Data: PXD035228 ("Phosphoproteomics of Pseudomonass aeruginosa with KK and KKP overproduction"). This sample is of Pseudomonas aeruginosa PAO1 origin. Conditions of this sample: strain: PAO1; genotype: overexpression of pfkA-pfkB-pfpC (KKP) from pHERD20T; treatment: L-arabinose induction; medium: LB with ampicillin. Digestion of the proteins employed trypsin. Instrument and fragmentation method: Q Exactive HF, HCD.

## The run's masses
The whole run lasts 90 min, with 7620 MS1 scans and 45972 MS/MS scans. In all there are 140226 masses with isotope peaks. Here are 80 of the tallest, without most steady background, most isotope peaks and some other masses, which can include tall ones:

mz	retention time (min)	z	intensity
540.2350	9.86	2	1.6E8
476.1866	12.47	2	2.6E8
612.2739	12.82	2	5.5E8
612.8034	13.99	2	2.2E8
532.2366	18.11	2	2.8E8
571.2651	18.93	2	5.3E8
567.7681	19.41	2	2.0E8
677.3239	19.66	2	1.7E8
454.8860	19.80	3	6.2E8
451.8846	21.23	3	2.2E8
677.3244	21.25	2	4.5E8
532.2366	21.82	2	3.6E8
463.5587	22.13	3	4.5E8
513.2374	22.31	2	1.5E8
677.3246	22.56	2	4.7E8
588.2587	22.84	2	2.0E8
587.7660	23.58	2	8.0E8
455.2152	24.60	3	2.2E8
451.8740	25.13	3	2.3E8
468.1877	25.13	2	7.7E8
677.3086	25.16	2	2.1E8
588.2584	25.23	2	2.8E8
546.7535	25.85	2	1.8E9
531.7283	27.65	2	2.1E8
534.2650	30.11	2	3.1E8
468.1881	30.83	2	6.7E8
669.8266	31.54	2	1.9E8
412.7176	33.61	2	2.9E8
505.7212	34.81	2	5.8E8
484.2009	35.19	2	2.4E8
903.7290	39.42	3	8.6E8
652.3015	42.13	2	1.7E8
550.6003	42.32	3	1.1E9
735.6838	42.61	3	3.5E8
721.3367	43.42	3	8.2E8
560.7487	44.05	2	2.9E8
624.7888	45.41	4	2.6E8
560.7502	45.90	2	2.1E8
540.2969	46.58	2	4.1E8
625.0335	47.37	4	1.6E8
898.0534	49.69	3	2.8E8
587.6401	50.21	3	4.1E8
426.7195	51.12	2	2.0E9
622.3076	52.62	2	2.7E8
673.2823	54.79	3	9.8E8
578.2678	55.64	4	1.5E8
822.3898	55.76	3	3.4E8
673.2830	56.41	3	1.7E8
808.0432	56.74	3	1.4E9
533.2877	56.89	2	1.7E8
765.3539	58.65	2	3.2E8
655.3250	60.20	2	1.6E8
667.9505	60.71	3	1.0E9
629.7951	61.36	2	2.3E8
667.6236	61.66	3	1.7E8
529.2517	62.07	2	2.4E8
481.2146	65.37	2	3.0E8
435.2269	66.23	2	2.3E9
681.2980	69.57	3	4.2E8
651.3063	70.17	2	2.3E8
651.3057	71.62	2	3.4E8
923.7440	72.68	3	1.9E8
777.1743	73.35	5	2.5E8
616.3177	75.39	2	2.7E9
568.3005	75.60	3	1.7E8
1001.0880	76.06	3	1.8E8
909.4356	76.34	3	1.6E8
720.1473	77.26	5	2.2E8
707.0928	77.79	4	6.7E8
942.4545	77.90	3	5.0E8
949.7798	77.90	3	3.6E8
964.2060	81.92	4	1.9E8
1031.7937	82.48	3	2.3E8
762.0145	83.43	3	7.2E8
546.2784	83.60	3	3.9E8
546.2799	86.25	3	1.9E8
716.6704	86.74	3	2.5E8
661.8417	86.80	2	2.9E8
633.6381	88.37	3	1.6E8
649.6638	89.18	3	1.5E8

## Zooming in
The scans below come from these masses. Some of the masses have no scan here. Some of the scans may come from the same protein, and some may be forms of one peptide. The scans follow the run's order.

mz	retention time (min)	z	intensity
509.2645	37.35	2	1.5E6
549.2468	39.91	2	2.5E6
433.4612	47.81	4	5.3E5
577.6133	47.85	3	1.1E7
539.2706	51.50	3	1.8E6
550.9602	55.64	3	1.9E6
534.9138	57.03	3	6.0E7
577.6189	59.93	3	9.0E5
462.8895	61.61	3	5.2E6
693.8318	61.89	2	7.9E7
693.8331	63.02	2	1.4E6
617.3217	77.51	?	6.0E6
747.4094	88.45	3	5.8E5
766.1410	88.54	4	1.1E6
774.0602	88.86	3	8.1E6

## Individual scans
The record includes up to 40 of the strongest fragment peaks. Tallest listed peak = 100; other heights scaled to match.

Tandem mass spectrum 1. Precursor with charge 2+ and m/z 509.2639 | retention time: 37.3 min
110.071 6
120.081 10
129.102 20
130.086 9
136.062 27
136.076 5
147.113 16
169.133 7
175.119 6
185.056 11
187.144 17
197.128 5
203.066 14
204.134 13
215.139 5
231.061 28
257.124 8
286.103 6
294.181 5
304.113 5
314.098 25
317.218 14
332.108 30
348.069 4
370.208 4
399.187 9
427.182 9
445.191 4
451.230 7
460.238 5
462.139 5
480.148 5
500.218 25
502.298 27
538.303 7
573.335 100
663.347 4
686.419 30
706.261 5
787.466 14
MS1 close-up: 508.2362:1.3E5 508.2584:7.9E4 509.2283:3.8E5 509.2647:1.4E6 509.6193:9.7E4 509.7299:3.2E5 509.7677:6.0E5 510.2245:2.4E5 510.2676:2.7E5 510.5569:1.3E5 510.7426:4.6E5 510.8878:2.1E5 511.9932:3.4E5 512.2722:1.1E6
Best candidate: DDTIAGQLGK
Certainty: 99%
From: Putative 2C-like protein phosphatase (PA4673.14, C6JW52)
Fragment matches:
- 129.102: y1-H2O
- 130.086: y1-NH3
- 147.113: y1
- 187.144: internal-TI-CO
- 197.128: internal-TI-H2O
- 203.066: a2
- 204.134: y2
- 215.139: internal-TI
- 231.061: b2
- 257.124: internal-AGQ
- 304.113: a3
- 314.098: b3-H2O
- 317.218: y3
- 332.108: b3
- 370.208: internal-IAGQ
- 427.182: b4-H2O
- 445.191: b4
- 502.298: y5
- 573.335: y6
- 686.419: y7
- 787.466: y8

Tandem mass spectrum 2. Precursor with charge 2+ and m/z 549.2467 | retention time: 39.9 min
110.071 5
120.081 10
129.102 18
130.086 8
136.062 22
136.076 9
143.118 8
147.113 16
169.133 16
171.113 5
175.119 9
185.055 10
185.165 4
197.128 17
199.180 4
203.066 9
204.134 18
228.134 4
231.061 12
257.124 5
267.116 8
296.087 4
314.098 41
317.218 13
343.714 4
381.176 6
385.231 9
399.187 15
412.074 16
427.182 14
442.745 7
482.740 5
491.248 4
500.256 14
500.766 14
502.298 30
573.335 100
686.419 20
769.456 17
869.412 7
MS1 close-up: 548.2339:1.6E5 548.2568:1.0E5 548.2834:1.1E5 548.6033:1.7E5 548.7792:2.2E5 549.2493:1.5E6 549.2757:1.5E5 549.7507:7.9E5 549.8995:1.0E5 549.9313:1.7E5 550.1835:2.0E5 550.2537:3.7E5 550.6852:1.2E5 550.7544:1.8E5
Relative to scan 1, this peptide measures about 79.97 Da heavier. The peaks in common include that scan's b2, y1, y2, y3, y5, y6 and y7. Moved by the same mass: scan 1's b3 to 412.074.
Best candidate: DDT(+79.97)IAGQLGK
Certainty: 99%
From: Putative 2C-like protein phosphatase (PA4673.14, C6JW52)
Fragment matches:
- 129.102: y1-H2O
- 130.086: y1-NH3
- 143.118: internal-LG-CO
- 147.113: y1
- 171.113: internal-LG
- 203.066: a2
- 204.134: y2
- 231.061: b2
- 257.124: internal-AGQ
- 314.098: b3-H3PO4
- 317.218: y3
- 343.714: y7++
- 385.231: y8-H3PO4++
- 412.074: b3
- 427.182: b4-H3PO4
- 442.745: y9-H3PO4++
- 500.256: parent-H3PO4++
- 502.298: y5
- 573.335: y6
- 686.419: y7
- 769.456: y8-H3PO4

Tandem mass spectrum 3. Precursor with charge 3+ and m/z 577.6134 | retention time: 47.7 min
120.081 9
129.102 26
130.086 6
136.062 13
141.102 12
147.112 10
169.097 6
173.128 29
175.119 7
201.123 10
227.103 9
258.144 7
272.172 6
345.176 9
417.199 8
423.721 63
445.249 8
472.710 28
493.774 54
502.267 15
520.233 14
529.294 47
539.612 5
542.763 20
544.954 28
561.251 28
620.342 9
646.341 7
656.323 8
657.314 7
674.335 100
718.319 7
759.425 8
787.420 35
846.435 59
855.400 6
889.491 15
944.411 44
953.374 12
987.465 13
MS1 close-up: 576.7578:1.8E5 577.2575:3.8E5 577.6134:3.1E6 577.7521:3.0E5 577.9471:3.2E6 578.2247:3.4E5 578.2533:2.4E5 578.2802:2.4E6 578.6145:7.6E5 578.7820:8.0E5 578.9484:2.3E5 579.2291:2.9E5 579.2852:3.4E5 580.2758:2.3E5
Best candidate: KESSEIIPEFKS(+79.97)EK
Certainty: 99%
From: Putative 2C-like protein phosphatase (PA4673.14, C6JW52)
Fragment matches:
- 120.081: immonium F
- 129.102: y1-H2O
- 130.086: y1-NH3
- 147.112: y1
- 227.103: internal-PE
- 258.144: b2
- 345.176: b3
- 417.199: internal-SSEI
- 423.721: y7-H3PO4++
- 472.710: y7++
- 502.267: internal-PEFK
- 544.954: parent-H3PO4+++
- 561.251: b5
- 620.342: y5-H3PO4
- 646.341: a6
- 656.323: b6-H2O
- 657.314: b6-NH3
- 674.335: b6
- 718.319: y5
- 759.425: a7
- 787.420: b7
- 846.435: y7-H3PO4
- 944.411: y7

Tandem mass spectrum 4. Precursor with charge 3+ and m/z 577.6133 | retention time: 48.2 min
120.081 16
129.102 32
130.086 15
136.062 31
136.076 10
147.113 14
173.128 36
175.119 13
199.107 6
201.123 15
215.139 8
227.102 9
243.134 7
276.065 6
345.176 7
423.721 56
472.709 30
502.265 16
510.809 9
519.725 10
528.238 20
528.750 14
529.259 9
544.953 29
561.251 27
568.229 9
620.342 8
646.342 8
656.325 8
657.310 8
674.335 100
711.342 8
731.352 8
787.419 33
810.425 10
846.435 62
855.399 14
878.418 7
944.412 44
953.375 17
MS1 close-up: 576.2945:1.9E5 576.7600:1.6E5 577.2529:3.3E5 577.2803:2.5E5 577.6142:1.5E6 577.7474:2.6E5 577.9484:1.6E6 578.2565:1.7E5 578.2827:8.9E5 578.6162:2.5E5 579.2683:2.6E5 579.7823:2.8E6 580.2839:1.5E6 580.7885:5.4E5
Same precursor as scan 3. The peaks in common include scan 3's b3, b5, b6, b7, y1, y7 and y7++.
Best candidate: KESSEIIPEFKS(+79.97)EK
Certainty: 90%
From: Putative 2C-like protein phosphatase (PA4673.14, C6JW52)
Fragment matches:
- 120.081: immonium F
- 129.102: y1-H2O
- 130.086: y1-NH3
- 147.113: y1
- 199.107: internal-PE-CO
- 215.139: internal-EI-CO
- 227.102: internal-PE
- 243.134: internal-EI
- 345.176: b3
- 423.721: y7-H3PO4++
- 472.709: y7++
- 502.265: internal-PEFK
- 544.953: parent-H3PO4+++
- 561.251: b5
- 620.342: y5-H3PO4
- 646.342: a6
- 656.325: b6-H2O
- 657.310: b6-NH3
- 674.335: b6
- 787.419: b7
- 846.435: y7-H3PO4
- 944.412: y7

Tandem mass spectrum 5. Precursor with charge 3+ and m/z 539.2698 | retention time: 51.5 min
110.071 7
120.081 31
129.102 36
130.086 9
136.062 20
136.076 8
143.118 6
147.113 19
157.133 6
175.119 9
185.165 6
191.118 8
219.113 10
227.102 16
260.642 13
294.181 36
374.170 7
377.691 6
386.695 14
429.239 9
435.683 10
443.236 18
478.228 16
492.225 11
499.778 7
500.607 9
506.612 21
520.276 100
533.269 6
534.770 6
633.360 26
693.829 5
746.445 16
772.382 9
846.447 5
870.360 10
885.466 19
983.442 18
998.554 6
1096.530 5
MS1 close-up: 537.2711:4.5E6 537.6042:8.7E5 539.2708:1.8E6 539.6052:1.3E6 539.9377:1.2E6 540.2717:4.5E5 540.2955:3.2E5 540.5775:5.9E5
Best candidate: TKKES(+79.97)SEIIPEFK
Certainty: 70%
Lower-ranked matches: TKKESS(+79.97)EIIPEFK, 25%
The doubt is over which residue is modified.
From: Putative 2C-like protein phosphatase (PA4673.14, C6JW52)
Fragment matches (top candidate):
- 120.081: immonium F
- 129.102: y1-H2O
- 130.086: y1-NH3
- 147.113: y1
- 227.102: internal-PE
- 260.642: y4++
- 294.181: y2
- 374.170: internal-PEF
- 386.695: b7-H3PO4++
- 429.239: y7-H2O++
- 435.683: b7++
- 443.236: b8-H3PO4++
- 492.225: b8++
- 499.778: b9-H3PO4++
- 506.612: parent-H3PO4+++
- 520.276: y4
- 533.269: parent-H2O+++
- 633.360: y5
- 693.829: y11++
- 746.445: y6
- 772.382: b7-H3PO4
- 870.360: b7
- 885.466: b8-H3PO4
- 983.442: b8
- 998.554: b9-H3PO4
- 1096.530: b9

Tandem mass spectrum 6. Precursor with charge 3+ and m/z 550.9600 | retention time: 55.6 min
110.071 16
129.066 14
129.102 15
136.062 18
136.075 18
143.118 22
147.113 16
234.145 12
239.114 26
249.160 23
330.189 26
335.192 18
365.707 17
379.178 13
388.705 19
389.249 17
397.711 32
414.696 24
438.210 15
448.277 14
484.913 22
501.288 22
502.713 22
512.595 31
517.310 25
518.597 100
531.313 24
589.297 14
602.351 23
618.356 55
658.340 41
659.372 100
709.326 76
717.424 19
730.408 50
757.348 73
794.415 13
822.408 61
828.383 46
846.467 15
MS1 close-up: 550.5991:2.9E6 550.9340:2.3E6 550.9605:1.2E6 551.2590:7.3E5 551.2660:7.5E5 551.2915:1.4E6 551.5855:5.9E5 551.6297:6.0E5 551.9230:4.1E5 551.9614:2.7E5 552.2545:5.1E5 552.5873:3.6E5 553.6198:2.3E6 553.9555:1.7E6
Best candidate: IYQTTPTEVTQITR
Certainty: 90%
From: Putative 2C-like protein phosphatase (PA4673.14, C6JW52)
Fragment matches:
- 136.075: immonium Y
- 249.160: a2
- 389.249: y3
- 517.310: y4
- 589.297: b5-H2O
- 618.356: y5
- 717.424: y6
- 846.467: y7

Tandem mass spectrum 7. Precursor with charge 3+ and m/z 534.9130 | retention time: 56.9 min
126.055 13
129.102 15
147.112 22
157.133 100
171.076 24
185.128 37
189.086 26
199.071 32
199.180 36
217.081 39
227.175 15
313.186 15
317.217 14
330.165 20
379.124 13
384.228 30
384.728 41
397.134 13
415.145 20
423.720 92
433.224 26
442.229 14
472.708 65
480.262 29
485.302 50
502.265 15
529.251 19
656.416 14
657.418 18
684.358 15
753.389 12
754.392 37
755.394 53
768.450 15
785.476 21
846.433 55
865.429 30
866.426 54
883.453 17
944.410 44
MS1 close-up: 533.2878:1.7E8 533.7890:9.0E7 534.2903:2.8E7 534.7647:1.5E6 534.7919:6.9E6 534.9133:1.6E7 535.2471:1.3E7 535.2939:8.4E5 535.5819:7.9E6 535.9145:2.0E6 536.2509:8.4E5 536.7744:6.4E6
Against scan 4, the neutral mass is about 128.10 Da lighter. Recurring here: that scan's y1, y7 and y7++. Shifted by that mass: scan 4's b3 to 217.081 (b2 here).
Best candidate: ESSEIIPEFKS(+79.97)EK
Certainty: 90%
From: Putative 2C-like protein phosphatase (PA4673.14, C6JW52)
Fragment matches:
- 129.102: y1-H2O
- 147.112: y1
- 189.086: a2
- 199.071: b2-H2O
- 217.081: b2
- 330.165: internal-SEI
- 415.145: b4-H2O
- 423.720: y7-H3PO4++
- 472.708: y7++
- 480.262: y8-H3PO4++
- 502.265: internal-PEFK
- 529.251: y8++
- 846.433: y7-H3PO4
- 944.410: y7

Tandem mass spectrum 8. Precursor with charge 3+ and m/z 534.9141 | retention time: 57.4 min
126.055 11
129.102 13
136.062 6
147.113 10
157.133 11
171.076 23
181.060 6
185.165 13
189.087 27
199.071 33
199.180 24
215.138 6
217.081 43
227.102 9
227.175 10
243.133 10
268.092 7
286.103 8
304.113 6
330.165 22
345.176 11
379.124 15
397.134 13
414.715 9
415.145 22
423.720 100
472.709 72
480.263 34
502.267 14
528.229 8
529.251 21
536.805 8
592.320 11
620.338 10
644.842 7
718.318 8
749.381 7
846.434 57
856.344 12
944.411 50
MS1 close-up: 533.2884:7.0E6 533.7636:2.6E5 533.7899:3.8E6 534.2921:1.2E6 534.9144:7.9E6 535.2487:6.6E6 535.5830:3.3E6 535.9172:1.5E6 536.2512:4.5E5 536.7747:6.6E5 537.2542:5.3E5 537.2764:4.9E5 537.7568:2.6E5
The same precursor as scan 7. Shared peaks include scan 7's b2, y1, y7, y7++ and y8++.
Best candidate: ESSEIIPEFKS(+79.97)EK
Certainty: 99%
From: Putative 2C-like protein phosphatase (PA4673.14, C6JW52)
Fragment matches:
- 129.102: y1-H2O
- 147.113: y1
- 189.087: a2
- 199.071: b2-H2O
- 199.180: internal-II-CO
- 215.138: internal-EI-CO
- 217.081: b2
- 227.102: internal-PE
- 227.175: internal-II
- 243.133: internal-EI
- 286.103: b3-H2O
- 304.113: b3
- 330.165: internal-SEI
- 345.176: y3-H3PO4
- 415.145: b4-H2O
- 423.720: y7-H3PO4++
- 472.709: y7++
- 480.263: y8-H3PO4++
- 502.267: internal-PEFK
- 528.229: b5-H2O
- 529.251: y8++
- 536.805: y9-H3PO4++
- 620.338: y5-H3PO4
- 644.842: y11-H3PO4++
- 718.318: y5
- 749.381: y6-H3PO4
- 846.434: y7-H3PO4
- 944.411: y7

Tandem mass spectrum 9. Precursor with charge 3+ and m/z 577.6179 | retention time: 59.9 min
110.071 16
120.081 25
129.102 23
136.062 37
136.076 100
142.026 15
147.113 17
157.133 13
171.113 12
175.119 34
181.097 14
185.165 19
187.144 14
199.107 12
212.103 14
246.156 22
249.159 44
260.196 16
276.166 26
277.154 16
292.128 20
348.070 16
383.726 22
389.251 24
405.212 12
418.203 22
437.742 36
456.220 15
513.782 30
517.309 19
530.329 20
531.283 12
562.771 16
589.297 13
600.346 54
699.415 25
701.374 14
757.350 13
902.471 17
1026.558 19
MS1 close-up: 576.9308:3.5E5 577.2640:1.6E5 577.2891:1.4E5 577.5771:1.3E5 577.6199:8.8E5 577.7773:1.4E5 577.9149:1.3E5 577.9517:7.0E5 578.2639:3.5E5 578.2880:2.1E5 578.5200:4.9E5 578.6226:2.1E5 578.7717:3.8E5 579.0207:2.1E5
Best candidate: IYQTTPTEVT(+79.97)QITR
Certainty: 99%
From: Putative 2C-like protein phosphatase (PA4673.14, C6JW52)
Fragment matches:
- 136.076: immonium Y
- 171.113: internal-TP-CO
- 175.119: y1
- 181.097: internal-TP-H2O
- 199.107: internal-TP
- 249.159: a2
- 276.166: y2
- 277.154: b2
- 292.128: internal-YQ
- 389.251: y3
- 405.212: b3
- 513.782: y9-H3PO4++
- 517.309: y4
- 562.771: y9++
- 589.297: b5-H2O
- 600.346: y5-H3PO4
- 699.415: y6-H3PO4
- 1026.558: y9-H3PO4

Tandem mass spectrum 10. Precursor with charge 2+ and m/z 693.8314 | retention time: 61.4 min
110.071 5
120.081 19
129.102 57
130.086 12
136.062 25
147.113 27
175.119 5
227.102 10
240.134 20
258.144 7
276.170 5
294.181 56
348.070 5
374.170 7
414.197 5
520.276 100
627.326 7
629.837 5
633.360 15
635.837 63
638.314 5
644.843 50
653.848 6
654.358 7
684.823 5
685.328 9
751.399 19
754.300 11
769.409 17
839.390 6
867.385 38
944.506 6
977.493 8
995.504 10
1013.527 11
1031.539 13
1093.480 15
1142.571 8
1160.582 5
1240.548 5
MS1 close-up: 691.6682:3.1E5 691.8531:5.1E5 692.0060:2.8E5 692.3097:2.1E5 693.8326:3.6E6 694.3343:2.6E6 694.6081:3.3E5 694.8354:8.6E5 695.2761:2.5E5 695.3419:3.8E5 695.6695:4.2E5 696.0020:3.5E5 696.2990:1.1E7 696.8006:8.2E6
Best candidate: KESS(+79.97)EIIPEFK
Certainty: 85%
Lower-ranked matches: KES(+79.97)SEIIPEFK, 15%
The doubt is over which residue is modified.
From: Putative 2C-like protein phosphatase (PA4673.14, C6JW52)
Fragment matches (top candidate):
- 120.081: immonium F
- 129.102: y1-H2O
- 130.086: y1-NH3
- 147.113: y1
- 227.102: internal-PE
- 240.134: b2-H2O
- 258.144: b2
- 276.170: y2-H2O
- 294.181: y2
- 374.170: internal-PEF
- 414.197: b4-H3PO4
- 520.276: y4
- 633.360: y5
- 644.843: parent-H3PO4++
- 684.823: parent-H2O++
- 754.300: b6
- 769.409: b7-H3PO4
- 839.390: a7
- 867.385: b7
- 944.506: y8-H3PO4
- 995.504: b9-H3PO4
- 1031.539: y9-H3PO4
- 1093.480: b9
- 1142.571: b10-H3PO4
- 1160.582: y10-H3PO4
- 1240.548: b10

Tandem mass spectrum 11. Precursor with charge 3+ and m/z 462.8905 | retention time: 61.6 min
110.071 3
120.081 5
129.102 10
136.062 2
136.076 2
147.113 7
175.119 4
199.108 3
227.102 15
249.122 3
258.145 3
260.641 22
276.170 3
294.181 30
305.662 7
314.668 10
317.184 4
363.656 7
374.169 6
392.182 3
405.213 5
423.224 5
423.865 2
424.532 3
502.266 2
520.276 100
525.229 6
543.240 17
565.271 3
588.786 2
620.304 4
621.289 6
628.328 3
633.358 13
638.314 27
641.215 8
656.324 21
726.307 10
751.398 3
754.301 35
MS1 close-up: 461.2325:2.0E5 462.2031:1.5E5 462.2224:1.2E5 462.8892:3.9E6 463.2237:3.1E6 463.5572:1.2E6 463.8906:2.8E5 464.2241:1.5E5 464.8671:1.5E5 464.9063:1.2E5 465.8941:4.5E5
Same neutral mass as scan 10, at another charge and at about the same time. A modification may sit on another residue here, which would move the fragments between the two sites. Shared peaks include scan 10's b2, b6, y1, y2, y4 and y5.
Best candidate: KES(+79.97)SEIIPEFK
Certainty: 50%
Lower-ranked matches: KESS(+79.97)EIIPEFK, 45%
The doubt is over which residue is modified.
From: Putative 2C-like protein phosphatase (PA4673.14, C6JW52)
Fragment matches (top candidate):
- 120.081: immonium F
- 129.102: y1-H2O
- 147.113: y1
- 199.108: internal-PE-CO
- 227.102: internal-PE
- 258.145: b2
- 260.641: y4++
- 276.170: y2-H2O
- 294.181: y2
- 317.184: y5++
- 374.169: internal-PEF
- 405.213: y3-H2O
- 423.224: y3
- 502.266: y4-H2O
- 520.276: y4
- 543.240: b5-H3PO4
- 633.358: y5
- 641.215: b5
- 656.324: b6-H3PO4
- 726.307: a6
- 754.301: b6

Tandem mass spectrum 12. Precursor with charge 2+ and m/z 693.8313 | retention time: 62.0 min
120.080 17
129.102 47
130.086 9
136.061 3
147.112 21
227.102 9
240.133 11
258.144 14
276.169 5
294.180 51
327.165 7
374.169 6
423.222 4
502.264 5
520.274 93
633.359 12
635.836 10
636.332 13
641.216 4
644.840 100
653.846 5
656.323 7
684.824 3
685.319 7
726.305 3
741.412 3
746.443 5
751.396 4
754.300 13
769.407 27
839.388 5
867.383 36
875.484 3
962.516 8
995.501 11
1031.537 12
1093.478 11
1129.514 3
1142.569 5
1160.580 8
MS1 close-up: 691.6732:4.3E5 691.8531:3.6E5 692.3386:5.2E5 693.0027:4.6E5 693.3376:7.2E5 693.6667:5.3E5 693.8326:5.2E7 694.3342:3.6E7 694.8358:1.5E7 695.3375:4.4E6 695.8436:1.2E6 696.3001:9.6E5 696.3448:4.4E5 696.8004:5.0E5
The same precursor as scan 10. A modification may sit on another residue here, which would move the fragments between the two sites. Recurring here: that scan's b2, b6, b7, b9, y1, y2, y4 and y5.
Best candidate: KES(+79.97)SEIIPEFK
Certainty: 98%
From: Putative 2C-like protein phosphatase (PA4673.14, C6JW52)
Fragment matches:
- 120.080: immonium F
- 129.102: y1-H2O
- 130.086: y1-NH3
- 147.112: y1
- 227.102: internal-PE
- 240.133: b2-H2O
- 258.144: b2
- 276.169: y2-H2O
- 294.180: y2
- 327.165: b3-H3PO4
- 374.169: internal-PEF
- 423.222: y3
- 502.264: y4-H2O
- 520.274: y4
- 633.359: y5
- 641.216: b5
- 644.840: parent-H3PO4++
- 656.323: b6-H3PO4
- 684.824: parent-H2O++
- 685.319: parent-NH3++
- 726.305: a6
- 746.443: y6
- 754.300: b6
- 769.407: b7-H3PO4
- 839.388: a7
- 867.383: b7
- 875.484: y7
- 962.516: y8
- 995.501: b9-H3PO4
- 1031.537: y9-H3PO4
- 1093.478: b9
- 1129.514: y9
- 1142.569: b10-H3PO4
- 1160.580: y10-H3PO4

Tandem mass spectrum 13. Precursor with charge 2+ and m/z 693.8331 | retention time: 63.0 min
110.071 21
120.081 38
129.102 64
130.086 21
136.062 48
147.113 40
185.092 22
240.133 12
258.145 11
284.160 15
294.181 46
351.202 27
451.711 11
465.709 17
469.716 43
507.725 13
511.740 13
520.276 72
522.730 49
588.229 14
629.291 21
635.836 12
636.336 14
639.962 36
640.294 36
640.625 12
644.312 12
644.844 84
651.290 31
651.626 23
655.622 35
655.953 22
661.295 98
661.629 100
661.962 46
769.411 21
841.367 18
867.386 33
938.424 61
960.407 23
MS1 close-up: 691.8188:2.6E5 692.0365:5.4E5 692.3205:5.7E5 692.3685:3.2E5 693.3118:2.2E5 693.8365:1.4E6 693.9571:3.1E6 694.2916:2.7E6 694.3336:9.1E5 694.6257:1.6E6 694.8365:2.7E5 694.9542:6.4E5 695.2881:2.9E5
The same precursor as scan 10, but 2 min later. A modification may sit on another residue here, which would move the fragments between the two sites. Recurring here: that scan's b2, b7, y1, y2 and y4.
Best candidate: KES(+79.97)SEIIPEFK
Certainty: 55%
Lower-ranked matches: KESS(+79.97)EIIPEFK, 35%
The doubt is over which residue is modified.
From: Putative 2C-like protein phosphatase (PA4673.14, C6JW52)
Fragment matches (top candidate):
- 120.081: immonium F
- 129.102: y1-H2O
- 130.086: y1-NH3
- 147.113: y1
- 240.133: b2-H2O
- 258.145: b2
- 294.181: y2
- 520.276: y4
- 644.844: parent-H3PO4++
- 769.411: b7-H3PO4
- 867.386: b7

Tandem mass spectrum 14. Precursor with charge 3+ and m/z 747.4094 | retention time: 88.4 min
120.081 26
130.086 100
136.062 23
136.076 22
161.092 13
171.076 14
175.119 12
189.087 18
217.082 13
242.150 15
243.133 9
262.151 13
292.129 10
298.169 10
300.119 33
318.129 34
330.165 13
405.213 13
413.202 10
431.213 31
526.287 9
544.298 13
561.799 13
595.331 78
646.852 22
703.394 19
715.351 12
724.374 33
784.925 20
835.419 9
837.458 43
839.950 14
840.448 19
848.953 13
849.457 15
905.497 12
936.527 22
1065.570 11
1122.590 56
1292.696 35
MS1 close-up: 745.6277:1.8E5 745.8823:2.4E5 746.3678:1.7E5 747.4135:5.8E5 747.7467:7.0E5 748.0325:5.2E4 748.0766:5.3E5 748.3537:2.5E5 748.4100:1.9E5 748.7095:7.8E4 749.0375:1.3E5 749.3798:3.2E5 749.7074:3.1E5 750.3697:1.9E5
Best candidate: TSELLQYIGIGEVLEPHVSR
Certainty: 90%
From: Putative 2C-like protein phosphatase (PA4673.14, C6JW52)
Fragment matches:
- 136.076: immonium Y
- 161.092: a2
- 171.076: b2-H2O
- 175.119: y1
- 189.087: b2
- 217.082: internal-SE
- 242.150: internal-LQ
- 243.133: internal-EL
- 262.151: y2
- 292.129: internal-QY
- 298.169: y5++
- 300.119: b3-H2O
- 318.129: b3
- 330.165: internal-SEL
- 405.213: internal-LQY
- 413.202: b4-H2O
- 431.213: b4
- 526.287: b5-H2O
- 544.298: b5
- 561.799: y10++
- 595.331: y5
- 646.852: y12++
- 703.394: y13++
- 724.374: y6
- 784.925: y14++
- 835.419: b7
- 837.458: y7
- 839.950: y15-H2O++
- 840.448: y15-NH3++
- 848.953: y15++
- 849.457: y15++ isotope
- 905.497: y16++
- 936.527: y8
- 1065.570: y9
- 1122.590: y10
- 1292.696: y12

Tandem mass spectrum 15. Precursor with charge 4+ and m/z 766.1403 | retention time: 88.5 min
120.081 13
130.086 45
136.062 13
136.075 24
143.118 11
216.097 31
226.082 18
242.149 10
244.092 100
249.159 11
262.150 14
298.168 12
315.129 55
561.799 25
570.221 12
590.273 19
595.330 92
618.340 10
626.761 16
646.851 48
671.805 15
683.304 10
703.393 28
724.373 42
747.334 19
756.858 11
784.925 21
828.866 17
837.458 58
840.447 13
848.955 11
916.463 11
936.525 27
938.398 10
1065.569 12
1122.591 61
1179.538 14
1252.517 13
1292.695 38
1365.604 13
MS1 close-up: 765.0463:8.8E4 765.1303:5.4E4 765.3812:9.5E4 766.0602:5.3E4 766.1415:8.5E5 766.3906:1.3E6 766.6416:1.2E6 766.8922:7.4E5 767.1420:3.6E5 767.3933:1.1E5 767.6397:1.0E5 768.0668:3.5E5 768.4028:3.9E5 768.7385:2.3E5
Best candidate: NEAPSSRTS(+79.97)ELLQYIGIGEVLEPHVSR
Certainty: 30%
Lower-ranked matches: NEAPSS(+79.97)RTSELLQYIGIGEVLEPHVSR, 20%; NEAPS(+79.97)SRTSELLQYIGIGEVLEPHVSR, 20%; NEAPSSRT(+79.97)SELLQYIGIGEVLEPHVSR, 20%
The doubt is over which residue is modified.
From: Putative 2C-like protein phosphatase (PA4673.14, C6JW52)
Fragment matches (top candidate):
- 136.075: immonium Y
- 216.097: a2
- 226.082: b2-H2O
- 242.149: internal-LQ
- 244.092: b2
- 262.150: y2
- 298.168: y5++
- 315.129: b3
- 561.799: y10++
- 570.221: b10++
- 595.330: y5
- 618.340: y11++
- 626.761: b11++
- 646.851: y12++
- 683.304: b12++
- 703.393: y13++
- 724.373: y6
- 747.334: b13++
- 784.925: y14++
- 828.866: b14++
- 837.458: y7
- 840.447: y15-NH3++
- 848.955: y15++
- 916.463: y24+++
- 936.525: y8
- 1065.569: y9
- 1122.591: y10
- 1252.517: b11
- 1292.695: y12
- 1365.604: b12

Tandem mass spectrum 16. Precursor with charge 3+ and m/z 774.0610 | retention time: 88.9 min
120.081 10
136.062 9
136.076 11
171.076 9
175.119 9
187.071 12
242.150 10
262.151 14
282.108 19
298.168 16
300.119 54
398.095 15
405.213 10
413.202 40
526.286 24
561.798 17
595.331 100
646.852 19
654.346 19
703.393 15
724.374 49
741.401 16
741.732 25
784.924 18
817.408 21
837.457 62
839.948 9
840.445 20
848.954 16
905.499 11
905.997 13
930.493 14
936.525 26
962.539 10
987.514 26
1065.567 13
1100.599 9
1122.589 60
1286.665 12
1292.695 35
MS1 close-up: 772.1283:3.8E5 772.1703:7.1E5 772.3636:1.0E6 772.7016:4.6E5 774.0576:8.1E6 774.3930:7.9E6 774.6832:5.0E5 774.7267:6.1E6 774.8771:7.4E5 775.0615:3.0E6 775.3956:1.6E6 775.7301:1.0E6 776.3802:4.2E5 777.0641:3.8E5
Against scan 14, the neutral mass is about 79.95 Da heavier. Recurring here: scan 14's y10, y10++, y12, y12++, y13++, y14++, y15++ and y16++.
Best candidate: T(+79.97)SELLQYIGIGEVLEPHVSR
Certainty: 55%
Lower-ranked matches: TS(+79.97)ELLQYIGIGEVLEPHVSR, 40%
The doubt is over which residue is modified.
From: Putative 2C-like protein phosphatase (PA4673.14, C6JW52)
Fragment matches (top candidate):
- 136.076: immonium Y
- 171.076: b2-H3PO4
- 175.119: y1
- 187.071: internal-GE
- 242.150: internal-LQ
- 262.151: y2
- 298.168: y5++
- 300.119: b3-H3PO4
- 398.095: b3
- 405.213: internal-LQY
- 413.202: b4-H3PO4
- 526.286: b5-H3PO4
- 561.798: y10++
- 595.331: y5
- 646.852: y12++
- 654.346: b6-H3PO4
- 703.393: y13++
- 724.374: y6
- 741.401: parent-H3PO4+++
- 741.732: parent-H3PO4+++ isotope
- 784.924: y14++
- 817.408: b7-H3PO4
- 837.457: y7
- 839.948: y15-H2O++
- 840.445: y15-NH3++
- 848.954: y15++
- 905.499: y16++
- 905.997: y16++ isotope
- 930.493: b8-H3PO4
- 936.525: y8
- 987.514: b9-H3PO4
- 1065.567: y9
- 1100.599: b10-H3PO4
- 1122.589: y10
- 1286.665: b12-H3PO4
- 1292.695: y12

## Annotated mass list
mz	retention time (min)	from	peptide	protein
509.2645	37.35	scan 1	DDTIAGQLGK	Putative 2C-like protein phosphatase (C6JW52)
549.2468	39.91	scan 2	DDT(+79.97)IAGQLGK	Putative 2C-like protein phosphatase (C6JW52)
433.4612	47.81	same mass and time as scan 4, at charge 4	KESSEIIPEFKS(+79.97)EK	Putative 2C-like protein phosphatase (C6JW52)
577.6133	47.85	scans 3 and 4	KESSEIIPEFKS(+79.97)EK	Putative 2C-like protein phosphatase (C6JW52)
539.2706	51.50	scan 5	TKKES(+79.97)SEIIPEFK (site uncertain)	Putative 2C-like protein phosphatase (C6JW52)
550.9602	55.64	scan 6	IYQTTPTEVTQITR	Putative 2C-like protein phosphatase (C6JW52)
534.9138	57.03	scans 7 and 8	ESSEIIPEFKS(+79.97)EK	Putative 2C-like protein phosphatase (C6JW52)
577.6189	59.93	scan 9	IYQTTPTEVT(+79.97)QITR	Putative 2C-like protein phosphatase (C6JW52)
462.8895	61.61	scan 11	KES(+79.97)SEIIPEFK (site uncertain)	Putative 2C-like protein phosphatase (C6JW52)
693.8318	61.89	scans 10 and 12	KES(+79.97)SEIIPEFK	Putative 2C-like protein phosphatase (C6JW52)
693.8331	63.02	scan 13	KES(+79.97)SEIIPEFK (site uncertain)	Putative 2C-like protein phosphatase (C6JW52)
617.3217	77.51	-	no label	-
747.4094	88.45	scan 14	TSELLQYIGIGEVLEPHVSR	Putative 2C-like protein phosphatase (C6JW52)
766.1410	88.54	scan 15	NEAPSSRTS(+79.97)ELLQYIGIGEVLEPHVSR (site uncertain)	Putative 2C-like protein phosphatase (C6JW52)
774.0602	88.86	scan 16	T(+79.97)SELLQYIGIGEVLEPHVSR (site uncertain)	Putative 2C-like protein phosphatase (C6JW52)

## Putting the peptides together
- Scans 1, 2, 3, 4, 5, 6, 7, 8, 9, 10, 11, 12, 13, 14, 15 and 16: 8 peptides of Putative 2C-like protein phosphatase (PA4673.14, C6JW52). These scans cover residues 153-203 and 337-352 of its 365 residues.